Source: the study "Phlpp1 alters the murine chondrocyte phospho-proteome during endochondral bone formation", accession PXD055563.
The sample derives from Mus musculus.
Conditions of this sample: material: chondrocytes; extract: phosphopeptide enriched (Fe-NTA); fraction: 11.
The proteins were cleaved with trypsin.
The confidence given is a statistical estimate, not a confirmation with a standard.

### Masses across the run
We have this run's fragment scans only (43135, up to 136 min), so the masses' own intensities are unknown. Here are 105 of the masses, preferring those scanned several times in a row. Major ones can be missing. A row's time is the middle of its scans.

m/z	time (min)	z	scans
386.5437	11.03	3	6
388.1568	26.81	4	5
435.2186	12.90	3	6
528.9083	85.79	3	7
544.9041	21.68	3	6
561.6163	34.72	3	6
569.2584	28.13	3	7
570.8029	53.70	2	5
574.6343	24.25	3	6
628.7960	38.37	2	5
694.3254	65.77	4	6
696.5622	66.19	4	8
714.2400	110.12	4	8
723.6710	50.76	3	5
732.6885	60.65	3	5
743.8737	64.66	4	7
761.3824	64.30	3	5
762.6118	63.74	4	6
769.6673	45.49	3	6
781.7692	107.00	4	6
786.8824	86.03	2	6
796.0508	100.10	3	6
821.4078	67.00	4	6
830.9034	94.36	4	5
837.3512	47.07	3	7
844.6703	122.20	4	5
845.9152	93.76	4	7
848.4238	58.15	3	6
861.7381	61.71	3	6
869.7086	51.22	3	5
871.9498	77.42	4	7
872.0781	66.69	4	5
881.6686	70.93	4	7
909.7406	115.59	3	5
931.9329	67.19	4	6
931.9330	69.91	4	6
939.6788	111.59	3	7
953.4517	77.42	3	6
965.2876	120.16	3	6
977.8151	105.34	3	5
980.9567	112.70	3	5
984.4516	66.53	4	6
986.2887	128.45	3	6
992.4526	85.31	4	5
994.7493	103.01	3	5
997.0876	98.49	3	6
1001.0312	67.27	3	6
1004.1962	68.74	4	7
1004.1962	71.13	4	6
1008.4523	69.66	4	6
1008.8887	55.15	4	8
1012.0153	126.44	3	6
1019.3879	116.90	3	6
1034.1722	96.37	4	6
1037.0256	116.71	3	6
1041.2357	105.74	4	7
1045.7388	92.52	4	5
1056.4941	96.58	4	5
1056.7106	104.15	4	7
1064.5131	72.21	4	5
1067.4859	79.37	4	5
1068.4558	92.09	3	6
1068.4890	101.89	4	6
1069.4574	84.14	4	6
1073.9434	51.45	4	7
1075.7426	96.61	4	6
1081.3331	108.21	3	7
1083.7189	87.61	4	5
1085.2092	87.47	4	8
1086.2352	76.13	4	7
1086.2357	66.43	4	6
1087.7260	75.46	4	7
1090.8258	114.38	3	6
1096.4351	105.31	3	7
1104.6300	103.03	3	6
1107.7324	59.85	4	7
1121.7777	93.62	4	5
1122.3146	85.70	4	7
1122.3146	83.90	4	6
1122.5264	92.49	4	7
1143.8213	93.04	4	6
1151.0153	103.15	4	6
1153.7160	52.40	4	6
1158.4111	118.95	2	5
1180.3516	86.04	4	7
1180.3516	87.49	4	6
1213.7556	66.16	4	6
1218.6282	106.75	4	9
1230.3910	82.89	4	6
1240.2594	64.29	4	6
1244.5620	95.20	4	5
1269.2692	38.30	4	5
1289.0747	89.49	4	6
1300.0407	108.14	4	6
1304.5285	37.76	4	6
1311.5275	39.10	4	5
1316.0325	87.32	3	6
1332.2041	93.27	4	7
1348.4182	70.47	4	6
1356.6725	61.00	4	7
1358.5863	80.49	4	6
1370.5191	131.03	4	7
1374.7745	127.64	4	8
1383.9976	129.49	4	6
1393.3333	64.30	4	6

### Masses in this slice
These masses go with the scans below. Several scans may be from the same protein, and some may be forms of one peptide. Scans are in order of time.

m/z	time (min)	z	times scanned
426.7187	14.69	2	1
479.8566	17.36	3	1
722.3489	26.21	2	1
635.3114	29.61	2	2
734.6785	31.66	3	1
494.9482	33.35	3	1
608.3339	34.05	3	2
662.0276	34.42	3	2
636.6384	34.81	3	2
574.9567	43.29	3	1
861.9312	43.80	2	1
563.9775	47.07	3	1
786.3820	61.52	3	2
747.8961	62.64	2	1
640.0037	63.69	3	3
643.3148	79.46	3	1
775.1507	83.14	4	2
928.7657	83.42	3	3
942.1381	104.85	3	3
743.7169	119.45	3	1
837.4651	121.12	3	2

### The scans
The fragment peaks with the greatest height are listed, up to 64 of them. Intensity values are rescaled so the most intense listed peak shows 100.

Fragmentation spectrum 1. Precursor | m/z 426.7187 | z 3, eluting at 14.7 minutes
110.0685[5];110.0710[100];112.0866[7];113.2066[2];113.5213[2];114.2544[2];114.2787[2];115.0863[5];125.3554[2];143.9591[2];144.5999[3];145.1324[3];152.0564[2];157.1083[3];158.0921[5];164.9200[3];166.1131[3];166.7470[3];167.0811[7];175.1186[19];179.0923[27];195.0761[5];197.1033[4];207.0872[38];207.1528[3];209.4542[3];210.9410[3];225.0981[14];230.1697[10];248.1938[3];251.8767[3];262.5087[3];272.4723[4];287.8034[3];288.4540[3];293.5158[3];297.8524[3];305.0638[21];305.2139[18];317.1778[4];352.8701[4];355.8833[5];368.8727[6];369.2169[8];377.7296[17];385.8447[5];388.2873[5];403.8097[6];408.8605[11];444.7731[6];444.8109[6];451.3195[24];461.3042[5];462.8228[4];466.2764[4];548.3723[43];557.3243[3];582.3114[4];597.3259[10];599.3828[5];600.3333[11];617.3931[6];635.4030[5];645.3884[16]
Likeliest peptide: no peptide assigned

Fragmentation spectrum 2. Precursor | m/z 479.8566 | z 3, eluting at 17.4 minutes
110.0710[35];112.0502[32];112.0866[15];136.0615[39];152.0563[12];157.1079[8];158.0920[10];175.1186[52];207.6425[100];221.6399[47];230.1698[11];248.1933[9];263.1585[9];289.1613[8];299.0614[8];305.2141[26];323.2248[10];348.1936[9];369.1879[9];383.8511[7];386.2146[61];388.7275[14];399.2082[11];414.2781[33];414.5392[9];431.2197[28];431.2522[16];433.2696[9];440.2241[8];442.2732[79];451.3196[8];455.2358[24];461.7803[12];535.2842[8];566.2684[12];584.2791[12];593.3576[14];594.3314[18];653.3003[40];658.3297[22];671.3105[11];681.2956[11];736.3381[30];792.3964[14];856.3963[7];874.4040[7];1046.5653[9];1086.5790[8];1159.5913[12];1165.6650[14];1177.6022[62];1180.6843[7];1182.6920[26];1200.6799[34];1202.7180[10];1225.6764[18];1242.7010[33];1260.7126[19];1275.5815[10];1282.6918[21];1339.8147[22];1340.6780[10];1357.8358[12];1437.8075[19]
Likeliest peptide: (tmtpro)-HM(ox)S(ph)ES(ph)PNR (0.99)
Protein: Peptidyl-prolyl cis-trans isomerase G (Ppig, A2AR02)
Fragment matches:
y1 175.1186
y2 289.1613
y3 386.2146
b1 442.2732
b1++ 221.6399
y1-H2O 157.1079
y1-NH3 158.0920
y3-NH3 369.1879
y4-H3PO4 455.2358
y5-H3PO4 584.2791
b3-H3PO4 658.3297
a1 414.2781
imm(H) 110.0710
imm(R-NH3) 112.0866
cleaved tag 305.2141

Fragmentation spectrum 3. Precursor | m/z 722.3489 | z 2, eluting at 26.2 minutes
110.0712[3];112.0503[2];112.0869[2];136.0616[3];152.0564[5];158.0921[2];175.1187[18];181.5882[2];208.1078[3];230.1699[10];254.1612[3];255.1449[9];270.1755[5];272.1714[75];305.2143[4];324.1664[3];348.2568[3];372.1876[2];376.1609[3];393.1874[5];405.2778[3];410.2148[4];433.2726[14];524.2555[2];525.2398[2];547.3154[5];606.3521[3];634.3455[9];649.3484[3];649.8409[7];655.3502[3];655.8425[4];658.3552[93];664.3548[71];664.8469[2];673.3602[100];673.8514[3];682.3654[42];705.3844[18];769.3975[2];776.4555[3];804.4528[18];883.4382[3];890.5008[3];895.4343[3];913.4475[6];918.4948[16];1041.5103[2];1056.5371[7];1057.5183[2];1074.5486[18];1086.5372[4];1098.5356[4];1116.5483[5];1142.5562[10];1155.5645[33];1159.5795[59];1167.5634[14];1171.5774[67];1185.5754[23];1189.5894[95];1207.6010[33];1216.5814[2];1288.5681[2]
Likeliest peptide: (tmtpro)-QNSAVNSS(ph)PR (0.95)
Protein: Regulator of G-protein signaling 12 (Rgs12, Q8CGE9)
Fragment matches:
y1 175.1187
y2 272.1714
b1 433.2726
b2 547.3154
b3 634.3455
b4 705.3844
b5 804.4528
b6 918.4948
y1-NH3 158.0921
y2-H2O 254.1612
y2-NH3 255.1449
y9-H3PO4 913.4475
b8-H3PO4 1074.5486
a1 405.2778
a3 606.3521
a5 776.4555
a6 890.5008
precursor-H3PO4++ 673.3602
int(NSAV) 372.1876
imm(R-NH3) 112.0869
cleaved tag 305.2143

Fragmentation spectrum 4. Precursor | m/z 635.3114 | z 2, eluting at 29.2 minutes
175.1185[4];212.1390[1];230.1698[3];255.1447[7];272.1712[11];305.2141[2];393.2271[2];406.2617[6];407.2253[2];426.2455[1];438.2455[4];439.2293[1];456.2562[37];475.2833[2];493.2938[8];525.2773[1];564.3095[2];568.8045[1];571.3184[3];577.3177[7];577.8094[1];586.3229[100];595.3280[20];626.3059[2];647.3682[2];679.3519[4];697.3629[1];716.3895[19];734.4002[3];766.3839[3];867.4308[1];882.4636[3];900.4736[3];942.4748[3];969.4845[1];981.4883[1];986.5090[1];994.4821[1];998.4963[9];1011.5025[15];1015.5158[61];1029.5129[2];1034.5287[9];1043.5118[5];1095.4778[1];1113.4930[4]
Likeliest peptide: (tmtpro)-TSPGS(ph)PSPR (0.98)
Protein: LIM domain only 7 (Lmo7, E9PYF4)
Fragment matches:
y1 175.1185
y2 272.1712
y4 456.2562
b1 406.2617
b2 493.2938
b4 647.3682
y2-NH3 255.1447
y4-H2O 438.2455
y4-NH3 439.2293
y5-H3PO4 525.2773
y7-H3PO4 679.3519
y8-H3PO4 766.3839
b2-H2O 475.2833
b5-H3PO4 716.3895
b7-H3PO4 900.4736
precursor-H3PO4++ 586.3229
precursor-H2O++ 626.3059
cleaved tag 305.2141

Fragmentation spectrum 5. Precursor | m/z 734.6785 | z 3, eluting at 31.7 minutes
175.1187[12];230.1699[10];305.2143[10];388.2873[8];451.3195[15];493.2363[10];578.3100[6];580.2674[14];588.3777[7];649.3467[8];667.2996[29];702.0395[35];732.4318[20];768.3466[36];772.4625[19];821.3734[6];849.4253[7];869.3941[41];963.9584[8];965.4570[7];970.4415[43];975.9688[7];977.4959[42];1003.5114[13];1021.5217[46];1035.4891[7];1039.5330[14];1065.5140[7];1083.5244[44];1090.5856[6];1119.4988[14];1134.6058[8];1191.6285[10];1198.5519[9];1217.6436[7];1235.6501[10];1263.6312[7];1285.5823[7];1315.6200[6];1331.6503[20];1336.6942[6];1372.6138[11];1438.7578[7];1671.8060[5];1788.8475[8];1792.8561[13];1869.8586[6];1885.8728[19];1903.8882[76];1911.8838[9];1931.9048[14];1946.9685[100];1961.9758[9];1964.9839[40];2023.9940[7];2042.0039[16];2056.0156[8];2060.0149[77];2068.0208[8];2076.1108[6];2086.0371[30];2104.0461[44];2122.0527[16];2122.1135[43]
Likeliest peptide: (tmtpro)-RTTS(ph)SSDLTTTSSSSGSR (0.50) or (tmtpro)-RTT(ph)SSSDLTTTSSSSGSR (0.20) or (tmtpro)-RT(ph)TSSSDLTTTSSSSGSR (0.15) or (tmtpro)-RTTSS(ph)SDLTTTSSSSGSR (0.10)
These differ only in where the modification sits.
Protein: DDB1- and CUL4-associated factor 10 (Dcaf10, A2AKB9)
Fragment matches for the leading candidate:
y1 175.1187
y5 493.2363
y6 580.2674
y7 667.2996
y8 768.3466
y9 869.3941
y10 970.4415
y11 1083.5244
y12 1198.5519
y13 1285.5823
y14 1372.6138
b7 1119.4988
y11-H2O 1065.5140
b4-H3PO4 732.4318
b7-H3PO4 1021.5217
b8-H3PO4 1134.6058
b9-H3PO4 1235.6501
b9-H2O 1315.6200
b10-H3PO4 1336.6942
cleaved tag 305.2143

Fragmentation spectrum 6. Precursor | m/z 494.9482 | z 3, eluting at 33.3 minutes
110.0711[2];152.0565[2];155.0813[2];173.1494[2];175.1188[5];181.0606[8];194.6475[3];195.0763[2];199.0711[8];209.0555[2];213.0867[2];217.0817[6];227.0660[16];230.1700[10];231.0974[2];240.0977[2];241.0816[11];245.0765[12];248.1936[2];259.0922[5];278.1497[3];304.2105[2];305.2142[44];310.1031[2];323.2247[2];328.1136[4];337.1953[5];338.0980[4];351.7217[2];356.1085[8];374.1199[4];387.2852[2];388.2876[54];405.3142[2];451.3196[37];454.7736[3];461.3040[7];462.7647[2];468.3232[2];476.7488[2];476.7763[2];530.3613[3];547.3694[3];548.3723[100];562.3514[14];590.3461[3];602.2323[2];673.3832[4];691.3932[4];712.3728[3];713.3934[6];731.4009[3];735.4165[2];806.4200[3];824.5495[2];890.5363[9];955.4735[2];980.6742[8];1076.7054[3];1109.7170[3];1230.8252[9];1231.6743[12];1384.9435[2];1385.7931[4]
Likeliest peptide: (tmtpro)-STPSEEPK(tmtpro) (0.95)
Protein: Uncharacterized protein (D730045B01Rik, Q9CTL8)
Fragment matches:
y1 451.3196
y2 548.3723
b3 590.3461
b5 806.4200
y2-H2O 530.3613
a3 562.3514
cleaved tag 305.2142

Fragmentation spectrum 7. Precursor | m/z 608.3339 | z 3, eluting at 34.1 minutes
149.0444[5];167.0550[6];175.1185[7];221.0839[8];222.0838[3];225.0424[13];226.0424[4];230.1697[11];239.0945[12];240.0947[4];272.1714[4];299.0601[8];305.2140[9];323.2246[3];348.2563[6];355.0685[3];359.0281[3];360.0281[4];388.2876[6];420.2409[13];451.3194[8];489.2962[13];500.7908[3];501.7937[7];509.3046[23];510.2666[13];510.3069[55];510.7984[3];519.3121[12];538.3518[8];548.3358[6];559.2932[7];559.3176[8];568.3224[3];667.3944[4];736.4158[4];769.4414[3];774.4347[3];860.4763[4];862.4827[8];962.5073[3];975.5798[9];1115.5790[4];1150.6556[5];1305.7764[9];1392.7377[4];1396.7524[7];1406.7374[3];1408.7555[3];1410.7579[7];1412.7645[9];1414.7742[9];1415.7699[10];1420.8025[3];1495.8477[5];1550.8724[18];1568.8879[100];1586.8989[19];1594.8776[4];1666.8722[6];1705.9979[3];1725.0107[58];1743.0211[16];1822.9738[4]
Likeliest peptide: (tmtpro)-DHK(tmtpro)S(ph)ESK(tmtpro) (0.85)
Protein: Peptidyl-prolyl cis-trans isomerase G (Ppig, A2AR02)
Fragment matches:
y1 451.3194
y2 538.3518
y3 667.3944
b1 420.2409
y4-H3PO4 736.4158
y6-H3PO4 1305.7764
cleaved tag 305.2140

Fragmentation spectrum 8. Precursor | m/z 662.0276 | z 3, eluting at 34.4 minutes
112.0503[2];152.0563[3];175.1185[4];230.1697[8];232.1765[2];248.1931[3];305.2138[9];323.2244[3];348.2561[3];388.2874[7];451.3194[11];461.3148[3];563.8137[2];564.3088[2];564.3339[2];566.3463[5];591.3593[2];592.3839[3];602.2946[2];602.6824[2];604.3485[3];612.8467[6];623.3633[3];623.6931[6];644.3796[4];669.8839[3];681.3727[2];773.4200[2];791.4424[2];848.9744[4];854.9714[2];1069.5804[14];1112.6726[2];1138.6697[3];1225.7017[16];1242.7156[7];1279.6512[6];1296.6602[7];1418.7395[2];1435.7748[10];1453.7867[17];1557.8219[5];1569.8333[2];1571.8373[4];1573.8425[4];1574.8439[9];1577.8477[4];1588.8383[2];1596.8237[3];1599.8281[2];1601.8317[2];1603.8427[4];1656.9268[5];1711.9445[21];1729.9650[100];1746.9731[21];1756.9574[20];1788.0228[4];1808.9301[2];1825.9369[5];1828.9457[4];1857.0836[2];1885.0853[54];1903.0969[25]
Likeliest peptide: (tmtpro)-RNS(ph)EK(tmtpro)DDK(tmtpro) (0.90)
Protein: Peptidyl-prolyl cis-trans isomerase G (Ppig, A2AR02)
Fragment matches:
y1 451.3194
y2 566.3463
y3 681.3727
y5 1242.7156
b1 461.3148
b3-H3PO4 644.3796
b4-H3PO4 773.4200
b7-H3PO4 1435.7748
cleaved tag 305.2138

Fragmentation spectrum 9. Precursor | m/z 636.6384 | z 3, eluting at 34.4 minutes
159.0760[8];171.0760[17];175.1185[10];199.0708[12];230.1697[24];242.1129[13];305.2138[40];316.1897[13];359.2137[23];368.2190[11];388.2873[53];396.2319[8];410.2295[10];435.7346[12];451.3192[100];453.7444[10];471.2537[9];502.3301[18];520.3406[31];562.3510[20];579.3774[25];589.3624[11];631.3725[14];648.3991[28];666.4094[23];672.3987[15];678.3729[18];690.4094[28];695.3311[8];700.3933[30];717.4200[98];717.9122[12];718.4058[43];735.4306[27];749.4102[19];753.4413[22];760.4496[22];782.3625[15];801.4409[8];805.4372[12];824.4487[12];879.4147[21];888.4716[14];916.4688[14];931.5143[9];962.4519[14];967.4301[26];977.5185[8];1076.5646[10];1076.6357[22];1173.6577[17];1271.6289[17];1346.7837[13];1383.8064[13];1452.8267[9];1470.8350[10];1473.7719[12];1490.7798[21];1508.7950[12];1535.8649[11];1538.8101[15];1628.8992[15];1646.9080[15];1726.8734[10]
Likeliest peptide: (tmtpro)-SQSAAVT(ph)PSSSTSSAR (0.90)
Protein: Proteasomal ubiquitin receptor ADRM1 (Adrm1, Q9JKV1)
Fragment matches:
y1 175.1185
y7 695.3311
y8 782.3625
y9 879.4147
b4 678.3729
b5 749.4102
y10-H3PO4 962.4519
b7-H3PO4 931.5143
cleaved tag 305.2138

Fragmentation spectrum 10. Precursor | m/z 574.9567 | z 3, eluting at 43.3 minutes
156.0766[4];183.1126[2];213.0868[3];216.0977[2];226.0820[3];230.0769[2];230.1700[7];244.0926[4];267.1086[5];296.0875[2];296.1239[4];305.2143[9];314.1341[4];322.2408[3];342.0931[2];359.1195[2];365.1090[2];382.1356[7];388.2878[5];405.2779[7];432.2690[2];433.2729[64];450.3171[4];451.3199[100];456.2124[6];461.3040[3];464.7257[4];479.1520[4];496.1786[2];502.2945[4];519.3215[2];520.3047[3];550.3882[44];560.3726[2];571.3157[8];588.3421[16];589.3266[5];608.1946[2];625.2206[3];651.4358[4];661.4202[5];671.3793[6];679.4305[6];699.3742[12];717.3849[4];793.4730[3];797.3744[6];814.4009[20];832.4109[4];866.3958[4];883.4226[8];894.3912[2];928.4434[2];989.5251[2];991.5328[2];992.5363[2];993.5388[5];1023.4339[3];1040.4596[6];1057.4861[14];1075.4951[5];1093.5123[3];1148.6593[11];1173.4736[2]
Likeliest peptide: (tmtpro)-QSS(ph)QDNEVK(tmtpro) (0.95)
Protein: Peptidyl-prolyl cis-trans isomerase G (Ppig, A2AR02)
Fragment matches:
y1 451.3199
y2 550.3882
y3 679.4305
y4 793.4730
b1 433.2729
b2 520.3047
b7 1173.4736
y3-H2O 661.4202
b2-H2O 502.2945
b3-H3PO4 589.3266
b4-H3PO4 717.3849
b5-H3PO4 832.4109
b7-H3PO4 1075.4951
a1 405.2779
int(QD-CO) 216.0977
int(DN) 230.0769
int(QD) 244.0926
int(DNE) 359.1195
cleaved tag 305.2143

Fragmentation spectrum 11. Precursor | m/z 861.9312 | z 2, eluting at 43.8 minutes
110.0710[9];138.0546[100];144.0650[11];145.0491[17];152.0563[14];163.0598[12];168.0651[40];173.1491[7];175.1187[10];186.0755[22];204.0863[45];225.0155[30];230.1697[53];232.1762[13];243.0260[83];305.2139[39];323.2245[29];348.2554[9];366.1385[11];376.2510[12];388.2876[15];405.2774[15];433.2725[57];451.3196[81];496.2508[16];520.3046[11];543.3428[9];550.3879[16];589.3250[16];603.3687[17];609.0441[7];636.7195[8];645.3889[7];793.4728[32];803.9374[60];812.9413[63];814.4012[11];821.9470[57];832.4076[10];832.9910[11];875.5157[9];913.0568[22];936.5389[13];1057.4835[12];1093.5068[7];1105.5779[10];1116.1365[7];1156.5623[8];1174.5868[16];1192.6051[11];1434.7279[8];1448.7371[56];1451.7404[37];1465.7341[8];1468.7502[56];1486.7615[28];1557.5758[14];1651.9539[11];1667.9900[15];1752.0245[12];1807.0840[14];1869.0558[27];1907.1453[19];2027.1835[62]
Same neutral mass as scan 10, at another charge. The peaks in common include that scan's b1, b2, y1, y2 and y4.
Likeliest peptide: (tmtpro)-QSS(ph)QDNEVK(tmtpro) (0.98)
Protein: Peptidyl-prolyl cis-trans isomerase G (Ppig, A2AR02)
Fragment matches:
y1 451.3196
y2 550.3879
y4 793.4728
b1 433.2725
b2 520.3046
y7-H3PO4 1105.5779
y8-H3PO4 1192.6051
b3-H3PO4 589.3250
b5-H3PO4 832.4076
a1 405.2774
precursor-H3PO4++ 812.9413
cleaved tag 305.2139

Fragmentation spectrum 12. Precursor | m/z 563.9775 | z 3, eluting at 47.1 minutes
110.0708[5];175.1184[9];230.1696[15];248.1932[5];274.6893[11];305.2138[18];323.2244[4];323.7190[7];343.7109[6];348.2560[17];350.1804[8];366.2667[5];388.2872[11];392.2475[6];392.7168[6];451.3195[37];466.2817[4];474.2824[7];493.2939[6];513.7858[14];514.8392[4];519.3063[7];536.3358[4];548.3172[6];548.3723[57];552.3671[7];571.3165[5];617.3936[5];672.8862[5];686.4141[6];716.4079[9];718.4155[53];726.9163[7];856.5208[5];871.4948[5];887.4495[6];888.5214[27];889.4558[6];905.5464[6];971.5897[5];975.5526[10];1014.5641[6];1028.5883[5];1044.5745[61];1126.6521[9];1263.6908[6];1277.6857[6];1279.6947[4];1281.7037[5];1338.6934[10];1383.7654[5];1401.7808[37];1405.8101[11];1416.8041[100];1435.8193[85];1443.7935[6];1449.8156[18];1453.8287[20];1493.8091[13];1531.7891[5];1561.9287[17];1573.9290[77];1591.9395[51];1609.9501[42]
Likeliest peptide: (tmtpro)-RAADLGSS(ph)PK(tmtpro) (0.98)
Protein: Microcephalin (Mcph1, Q7TT79)
Fragment matches:
y1 451.3195
y2 548.3723
y2++ 274.6893
b4 718.4155
b6 888.5214
b7 975.5526
y3-H3PO4 617.3936
b6-NH3 871.4948
b8-H3PO4 1044.5745
b9-H3PO4++ 571.3165
cleaved tag 305.2138

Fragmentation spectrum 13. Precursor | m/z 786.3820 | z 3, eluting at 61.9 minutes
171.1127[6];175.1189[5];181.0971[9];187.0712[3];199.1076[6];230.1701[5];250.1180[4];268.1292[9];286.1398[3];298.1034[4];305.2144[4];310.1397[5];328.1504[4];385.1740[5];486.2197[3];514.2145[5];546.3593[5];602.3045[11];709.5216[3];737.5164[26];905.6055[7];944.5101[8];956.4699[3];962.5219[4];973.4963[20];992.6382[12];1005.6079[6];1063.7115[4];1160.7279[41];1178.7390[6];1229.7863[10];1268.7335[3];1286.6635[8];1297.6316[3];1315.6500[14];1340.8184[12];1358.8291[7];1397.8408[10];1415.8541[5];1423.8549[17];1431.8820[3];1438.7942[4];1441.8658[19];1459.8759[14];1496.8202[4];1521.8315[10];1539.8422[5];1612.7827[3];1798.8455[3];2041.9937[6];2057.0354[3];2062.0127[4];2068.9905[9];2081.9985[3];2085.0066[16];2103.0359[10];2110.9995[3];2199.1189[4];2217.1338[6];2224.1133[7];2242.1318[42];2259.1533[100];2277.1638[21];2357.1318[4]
Likeliest peptide: (tmtpro)-RGES(ph)LDNLDSQRPGSWR (0.90)
Protein: LIM domain only 7 (Lmo7, E9PYF4)
Fragment matches:
y1 175.1189
y5 602.3045
y8 973.4963
y11 1315.6500
y8-NH3 956.4699
y11-H2O 1297.6316
y14-H3PO4 1612.7827
y16-H3PO4 1798.8455
b6-H3PO4 944.5101
b9-H3PO4 1286.6635
b16-H3PO4 2085.0066
precursor 2357.1318
cleaved tag 305.2144

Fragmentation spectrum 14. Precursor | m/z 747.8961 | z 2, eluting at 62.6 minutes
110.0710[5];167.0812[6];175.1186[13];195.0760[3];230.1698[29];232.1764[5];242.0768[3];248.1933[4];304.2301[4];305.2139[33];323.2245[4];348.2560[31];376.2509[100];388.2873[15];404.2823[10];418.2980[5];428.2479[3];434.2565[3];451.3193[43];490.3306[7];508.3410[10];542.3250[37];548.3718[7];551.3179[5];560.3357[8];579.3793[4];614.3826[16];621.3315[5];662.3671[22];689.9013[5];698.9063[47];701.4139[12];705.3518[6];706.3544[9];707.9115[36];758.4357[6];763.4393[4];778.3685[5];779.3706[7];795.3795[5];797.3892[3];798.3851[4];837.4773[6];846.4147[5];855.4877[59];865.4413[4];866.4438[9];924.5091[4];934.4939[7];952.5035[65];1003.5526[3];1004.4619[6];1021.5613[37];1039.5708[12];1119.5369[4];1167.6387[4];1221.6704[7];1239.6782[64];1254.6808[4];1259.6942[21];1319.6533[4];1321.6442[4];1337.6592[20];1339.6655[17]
Likeliest peptide: (tmtpro)-APS(ph)PGSYK(tmtpro) (0.99)
Protein: Atrophin-1 (Atn1, O35126)
Fragment matches:
y1 451.3193
y2 614.3826
y3 701.4139
y4 758.4357
y5 855.4877
y5++ 428.2479
y7 1119.5369
b1 376.2509
y5-H2O 837.4773
y6-H3PO4 924.5091
y7-H3PO4 1021.5613
b3-H3PO4 542.3250
a1 348.2560
precursor-H3PO4++ 698.9063
cleaved tag 305.2139

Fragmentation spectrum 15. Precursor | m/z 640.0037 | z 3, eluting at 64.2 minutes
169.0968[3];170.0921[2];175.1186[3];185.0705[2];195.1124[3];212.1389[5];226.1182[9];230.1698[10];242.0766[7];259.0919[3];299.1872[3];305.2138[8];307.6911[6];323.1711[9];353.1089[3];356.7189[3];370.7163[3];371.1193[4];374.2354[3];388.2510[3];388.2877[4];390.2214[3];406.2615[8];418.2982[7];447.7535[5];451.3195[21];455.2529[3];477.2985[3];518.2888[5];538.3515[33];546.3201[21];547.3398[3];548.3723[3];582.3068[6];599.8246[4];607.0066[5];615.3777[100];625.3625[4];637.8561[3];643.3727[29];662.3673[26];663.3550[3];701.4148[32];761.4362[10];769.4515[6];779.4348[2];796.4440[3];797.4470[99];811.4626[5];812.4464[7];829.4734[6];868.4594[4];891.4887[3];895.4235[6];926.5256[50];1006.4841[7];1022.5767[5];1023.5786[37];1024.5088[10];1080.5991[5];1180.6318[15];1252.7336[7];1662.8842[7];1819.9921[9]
Likeliest peptide: (tmtpro)-TAS(ph)PPGPPQYSK(tmtpro) (0.99)
Protein: Atrophin-1 (Atn1, O35126)
Fragment matches:
y1 451.3195
y2 538.3515
y3 701.4148
y4 829.4734
y5 926.5256
y6 1023.5786
y7 1080.5991
y9++ 637.8561
b1 406.2615
b2 477.2985
b6 895.4235
y4-H2O 811.4626
y4-NH3 812.4464
y5-NH3++ 455.2529
b3-H3PO4 546.3201
b4-H3PO4 643.3727
b6-H3PO4 797.4470
int(PP) 195.1124
int(PQ) 226.1182
int(PPQ) 323.1711
cleaved tag 305.2138

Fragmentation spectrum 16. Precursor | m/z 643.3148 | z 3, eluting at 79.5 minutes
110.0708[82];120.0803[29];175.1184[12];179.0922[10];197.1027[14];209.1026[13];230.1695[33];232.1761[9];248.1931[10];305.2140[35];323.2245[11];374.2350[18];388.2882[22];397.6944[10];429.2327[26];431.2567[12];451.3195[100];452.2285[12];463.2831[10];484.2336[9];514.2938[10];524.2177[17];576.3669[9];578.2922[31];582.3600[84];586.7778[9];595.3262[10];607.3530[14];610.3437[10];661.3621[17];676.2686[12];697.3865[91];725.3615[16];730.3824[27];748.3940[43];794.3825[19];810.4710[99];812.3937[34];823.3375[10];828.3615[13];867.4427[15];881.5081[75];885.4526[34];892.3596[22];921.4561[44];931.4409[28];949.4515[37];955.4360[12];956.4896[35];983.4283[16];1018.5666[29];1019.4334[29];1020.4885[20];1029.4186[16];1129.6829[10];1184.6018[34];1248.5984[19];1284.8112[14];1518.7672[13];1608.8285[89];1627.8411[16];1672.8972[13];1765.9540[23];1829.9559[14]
Likeliest peptide: (tmtpro)-S(ph)GM(ox)FSHALDMK(tmtpro) (0.99)
Protein: Acetyl-coenzyme A transporter 1 (Slc33a1, Q99J27)
Fragment matches:
y1 451.3195
y2 582.3600
y3 697.3865
y4 810.4710
y5 881.5081
y6 1018.5666
b3 676.2686
b4 823.3375
b6++ 524.2177
b2-H3PO4 431.2567
b3-H3PO4 578.2922
b4-H3PO4 725.3615
b5-H3PO4 812.3937
b5-H2O 892.3596
b6-H3PO4 949.4515
b6-CH4SO 983.4283
b6-H2O 1029.4186
b7-H3PO4 1020.4885
b9-H3PO4 1248.5984
int(HA) 209.1026
imm(H) 110.0708
imm(F) 120.0803
cleaved tag 305.2140

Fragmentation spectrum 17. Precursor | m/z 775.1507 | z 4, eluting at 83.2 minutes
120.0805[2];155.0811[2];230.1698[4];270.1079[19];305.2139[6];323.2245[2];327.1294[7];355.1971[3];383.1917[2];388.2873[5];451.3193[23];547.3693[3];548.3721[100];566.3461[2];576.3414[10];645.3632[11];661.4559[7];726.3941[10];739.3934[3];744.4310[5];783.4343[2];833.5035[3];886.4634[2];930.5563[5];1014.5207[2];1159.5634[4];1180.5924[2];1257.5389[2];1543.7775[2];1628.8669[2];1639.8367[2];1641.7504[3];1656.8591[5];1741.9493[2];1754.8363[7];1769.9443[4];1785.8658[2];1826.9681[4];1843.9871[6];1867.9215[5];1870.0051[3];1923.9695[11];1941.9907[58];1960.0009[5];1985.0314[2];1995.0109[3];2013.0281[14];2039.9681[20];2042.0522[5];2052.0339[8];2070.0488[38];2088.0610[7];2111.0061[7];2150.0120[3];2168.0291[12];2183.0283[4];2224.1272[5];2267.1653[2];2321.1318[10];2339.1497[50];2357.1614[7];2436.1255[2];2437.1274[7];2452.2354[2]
Likeliest peptide: (tmtpro)-RDS(ph)VGGEGDREVLLGDAGPGDLPK(tmtpro) (0.99)
Protein: Acetyl-coenzyme A transporter 1 (Slc33a1, Q99J27)
Fragment matches:
y1 451.3193
y2 548.3721
y3 661.4559
y5 833.5035
y6 930.5563
b2 576.3414
b9 1257.5389
b12 1641.7504
b13 1754.8363
b14 1867.9215
b16 2039.9681
b17 2111.0061
b18 2168.0291
b21 2437.1274
b3-H3PO4 645.3632
b4-H3PO4 744.4310
b9-H3PO4 1159.5634
b12-H3PO4 1543.7775
b13-H3PO4 1656.8591
b14-H3PO4 1769.9443
b15-H3PO4 1826.9681
b16-H3PO4 1941.9907
b17-H3PO4 2013.0281
b18-H3PO4 2070.0488
b18-H2O 2150.0120
b20-H3PO4 2224.1272
b21-H3PO4 2339.1497
b22-H3PO4 2452.2354
int(GP) 155.0811
int(PGD) 270.1079
int(GPGD) 327.1294
int(PGDL) 383.1917
cleaved tag 305.2139

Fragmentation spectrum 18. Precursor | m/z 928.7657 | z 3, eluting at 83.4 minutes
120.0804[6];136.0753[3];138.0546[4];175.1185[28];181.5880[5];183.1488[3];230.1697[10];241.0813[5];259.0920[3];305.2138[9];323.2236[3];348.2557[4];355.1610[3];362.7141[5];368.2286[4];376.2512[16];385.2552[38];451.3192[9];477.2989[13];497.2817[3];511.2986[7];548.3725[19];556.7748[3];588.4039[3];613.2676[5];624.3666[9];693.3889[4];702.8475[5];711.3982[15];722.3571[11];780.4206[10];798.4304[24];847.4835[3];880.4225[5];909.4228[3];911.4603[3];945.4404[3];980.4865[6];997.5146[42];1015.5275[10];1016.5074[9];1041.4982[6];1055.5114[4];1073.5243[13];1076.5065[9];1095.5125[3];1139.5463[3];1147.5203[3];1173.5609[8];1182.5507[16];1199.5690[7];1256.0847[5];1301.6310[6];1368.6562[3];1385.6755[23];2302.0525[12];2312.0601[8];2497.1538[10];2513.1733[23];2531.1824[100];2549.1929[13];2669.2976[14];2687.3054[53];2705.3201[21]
Likeliest peptide: (tmtpro)-ATFSSMSGLDSVSDSGEGRGS(ph)PLR (0.99)
Protein: LIM domain only 7 (Lmo7, E9PYF4)
Fragment matches:
y1 175.1185
y3 385.2552
b1 376.2512
b2 477.2989
b3 624.3666
b4 711.3982
b5 798.4304
b7 1016.5074
b8 1073.5243
b10 1301.6310
y3-NH3 368.2286
y5-H3PO4 511.2986
y7-H3PO4++ 362.7141
y10-H3PO4 997.5146
y11-H3PO4++ 556.7748
y12-H3PO4 1199.5690
y14-H3PO4 1385.6755
b4-H2O 693.3889
b5-H2O 780.4206
b6-H2O 911.4603
b8-H2O 1055.5114
b21-H3PO4 2302.0525
a1 348.2557
imm(F) 120.0804
cleaved tag 305.2138

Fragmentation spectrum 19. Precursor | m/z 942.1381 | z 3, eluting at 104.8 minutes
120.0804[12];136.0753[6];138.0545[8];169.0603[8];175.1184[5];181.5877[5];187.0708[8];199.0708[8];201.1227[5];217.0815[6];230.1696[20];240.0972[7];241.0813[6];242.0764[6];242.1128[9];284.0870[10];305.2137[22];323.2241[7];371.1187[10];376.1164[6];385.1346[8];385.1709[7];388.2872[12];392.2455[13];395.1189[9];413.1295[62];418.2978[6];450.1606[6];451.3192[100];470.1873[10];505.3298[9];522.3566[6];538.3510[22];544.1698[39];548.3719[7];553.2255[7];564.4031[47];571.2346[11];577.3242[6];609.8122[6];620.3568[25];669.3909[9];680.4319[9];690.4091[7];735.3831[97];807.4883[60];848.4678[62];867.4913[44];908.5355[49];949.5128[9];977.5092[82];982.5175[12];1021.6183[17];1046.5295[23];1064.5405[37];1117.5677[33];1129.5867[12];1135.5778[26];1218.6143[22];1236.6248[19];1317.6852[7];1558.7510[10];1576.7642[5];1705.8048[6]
Likeliest peptide: (tmtpro)-SLDDLESATVS(ph)DGELTGADLK(tmtpro) (0.90) or (tmtpro)-SLDDLESAT(ph)VSDGELTGADLK(tmtpro) (0.10)
These differ only in where the modification sits.
Protein: Regulator of G-protein signaling 12 (Rgs12, Q8CGE9)
Fragment matches for the leading candidate:
y1 451.3192
y2 564.4031
y5 807.4883
y6 908.5355
y7 1021.6183
b1 392.2455
b2 505.3298
b3 620.3568
b4 735.3831
b5 848.4678
b6 977.5092
b7 1064.5405
b8 1135.5778
b9 1236.6248
b7-H2O 1046.5295
b8-H2O 1117.5677
b9-H2O 1218.6143
b10-H2O 1317.6852
b13-H3PO4 1576.7642
b14-H3PO4 1705.8048
a6 949.5128
int(GE-H2O) 169.0603
int(GE) 187.0708
int(ES-H2O) 199.0708
int(TV) 201.1227
int(ES) 217.0815
cleaved tag 305.2137

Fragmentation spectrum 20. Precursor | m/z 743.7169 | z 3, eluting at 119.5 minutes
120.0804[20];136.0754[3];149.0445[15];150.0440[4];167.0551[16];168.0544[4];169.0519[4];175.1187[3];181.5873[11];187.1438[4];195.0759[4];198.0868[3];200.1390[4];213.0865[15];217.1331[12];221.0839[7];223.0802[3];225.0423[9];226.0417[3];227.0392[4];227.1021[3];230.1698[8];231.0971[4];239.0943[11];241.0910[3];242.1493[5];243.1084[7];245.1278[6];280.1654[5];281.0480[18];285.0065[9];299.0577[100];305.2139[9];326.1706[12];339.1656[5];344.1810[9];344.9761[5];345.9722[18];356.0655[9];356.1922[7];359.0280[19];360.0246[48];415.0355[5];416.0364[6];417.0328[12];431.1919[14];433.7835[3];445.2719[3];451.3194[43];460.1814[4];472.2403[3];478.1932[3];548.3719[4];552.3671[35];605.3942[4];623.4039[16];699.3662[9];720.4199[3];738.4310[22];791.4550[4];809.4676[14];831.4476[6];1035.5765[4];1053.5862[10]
Likeliest peptide: (ac)-STIQNLQSFDPFADATK(tmtpro) (0.99)
Protein: Eukaryotic translation initiation factor 1b (Eif1b, Q9CXU9)
Fragment matches:
y1 451.3194
y2 552.3671
y3 623.4039
y4 738.4310
y5 809.4676
y7 1053.5862
b2 231.0971
b3 344.1810
b4 472.2403
b6 699.3662
y3-H2O 605.3942
y4-H2O 720.4199
y5-H2O 791.4550
y7-H2O 1035.5765
b2-H2O 213.0865
b3-H2O 326.1706
int(IQN) 356.1922
int(DPFA) 431.1919
int(QSFD) 478.1932
imm(F) 120.0804
cleaved tag 305.2139

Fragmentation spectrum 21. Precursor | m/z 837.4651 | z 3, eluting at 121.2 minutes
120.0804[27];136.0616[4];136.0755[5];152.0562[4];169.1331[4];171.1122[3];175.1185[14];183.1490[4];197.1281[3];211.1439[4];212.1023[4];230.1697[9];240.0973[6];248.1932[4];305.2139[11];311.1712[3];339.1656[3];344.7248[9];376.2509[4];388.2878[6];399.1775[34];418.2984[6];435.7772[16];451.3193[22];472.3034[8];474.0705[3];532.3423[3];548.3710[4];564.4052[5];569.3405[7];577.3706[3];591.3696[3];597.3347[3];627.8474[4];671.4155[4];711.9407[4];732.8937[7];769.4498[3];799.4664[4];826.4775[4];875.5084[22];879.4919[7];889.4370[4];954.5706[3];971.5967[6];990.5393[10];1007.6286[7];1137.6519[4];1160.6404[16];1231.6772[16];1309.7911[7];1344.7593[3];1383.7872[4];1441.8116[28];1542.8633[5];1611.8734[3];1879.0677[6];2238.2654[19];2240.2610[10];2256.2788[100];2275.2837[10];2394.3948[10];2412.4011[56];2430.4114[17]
Likeliest peptide: (tmtpro)-INRLS(ph)TPIAGLDNINVFLR (0.98)
Protein: LIM domain only 7 (Lmo7, E9PYF4)
Fragment matches:
y1 175.1185
y7 875.5084
y8 990.5393
y10 1160.6404
y11 1231.6772
y12 1344.7593
y13 1441.8116
y14 1542.8633
b1 418.2984
b2 532.3423
b3++ 344.7248
y15-H3PO4 1611.8734
b3-NH3 671.4155
b5-H3PO4++ 435.7772
b6-H3PO4 971.5967
b8-H3PO4++ 591.3696
b10-H3PO4 1309.7911
b11-H3PO4++ 711.9407
b12-H3PO4++ 769.4498
b13-H3PO4++ 826.4775
b15-H3PO4 1879.0677
imm(F) 120.0804
cleaved tag 305.2139

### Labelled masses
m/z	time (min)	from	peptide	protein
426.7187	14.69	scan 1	unlabelled	-
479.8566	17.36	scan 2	(tmtpro)-HM(ox)S(ph)ES(ph)PNR	Ppig
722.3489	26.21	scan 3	(tmtpro)-QNSAVNSS(ph)PR	Rgs12
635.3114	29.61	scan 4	(tmtpro)-TSPGS(ph)PSPR	Lmo7
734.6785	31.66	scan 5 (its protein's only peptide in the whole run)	(tmtpro)-RTTS(ph)SSDLTTTSSSSGSR (site uncertain)	Dcaf10 (rests on one peptide)
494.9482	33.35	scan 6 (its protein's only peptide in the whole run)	(tmtpro)-STPSEEPK(tmtpro)	Uncharacterized protein (Q9CTL8) (rests on one peptide)
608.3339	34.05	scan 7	(tmtpro)-DHK(tmtpro)S(ph)ESK(tmtpro)	Ppig
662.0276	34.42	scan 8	(tmtpro)-RNS(ph)EK(tmtpro)DDK(tmtpro)	Ppig
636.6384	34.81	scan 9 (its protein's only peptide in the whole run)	(tmtpro)-SQSAAVT(ph)PSSSTSSAR	Adrm1 (rests on one peptide)
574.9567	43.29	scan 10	(tmtpro)-QSS(ph)QDNEVK(tmtpro)	Ppig
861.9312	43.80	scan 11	(tmtpro)-QSS(ph)QDNEVK(tmtpro)	Ppig
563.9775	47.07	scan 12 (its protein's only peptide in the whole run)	(tmtpro)-RAADLGSS(ph)PK(tmtpro)	Mcph1 (rests on one peptide)
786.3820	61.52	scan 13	(tmtpro)-RGES(ph)LDNLDSQRPGSWR	Lmo7
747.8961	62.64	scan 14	(tmtpro)-APS(ph)PGSYK(tmtpro)	Atn1
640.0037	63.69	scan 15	(tmtpro)-TAS(ph)PPGPPQYSK(tmtpro)	Atn1
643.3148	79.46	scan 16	(tmtpro)-S(ph)GM(ox)FSHALDMK(tmtpro)	Slc33a1
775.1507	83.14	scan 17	(tmtpro)-RDS(ph)VGGEGDREVLLGDAGPGDLPK(tmtpro)	Slc33a1
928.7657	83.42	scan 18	(tmtpro)-ATFSSMSGLDSVSDSGEGRGS(ph)PLR	Lmo7
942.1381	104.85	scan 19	(tmtpro)-SLDDLESATVS(ph)DGELTGADLK(tmtpro) (site uncertain)	Rgs12
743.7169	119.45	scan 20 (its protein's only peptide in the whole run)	(ac)-STIQNLQSFDPFADATK(tmtpro)	Eif1b (rests on one peptide)
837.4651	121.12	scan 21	(tmtpro)-INRLS(ph)TPIAGLDNINVFLR	Lmo7

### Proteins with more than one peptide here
- Scans 2, 7, 8, 10 and 11: 4 peptides of Peptidyl-prolyl cis-trans isomerase G (Ppig, A2AR02). These scans cover residues 409-416, 426-432, 438-445 and 692-700 of its 752 residues.
- Scans 3 and 19: 2 peptides of Regulator of G-protein signaling 12 (Rgs12, Q8CGE9). These scans cover residues 661-681 and 1123-1132 of its 1381 residues.
- Scans 4, 13, 18 and 21: 4 peptides of LIM domain only 7 (Lmo7, E9PYF4). These scans cover residues 60-78, 1000-1023, 1530-1546 and 1598-1606 of its 1699 residues.
- Scans 14 and 15: 2 peptides of Atrophin-1 (Atn1, O35126). These scans cover residues 615-626 and 628-635 of its 1175 residues.
- Scans 16 and 17: 2 peptides of Acetyl-coenzyme A transporter 1 (Slc33a1, Q99J27). These scans cover residues 16-26 and 40-63 of its 550 residues.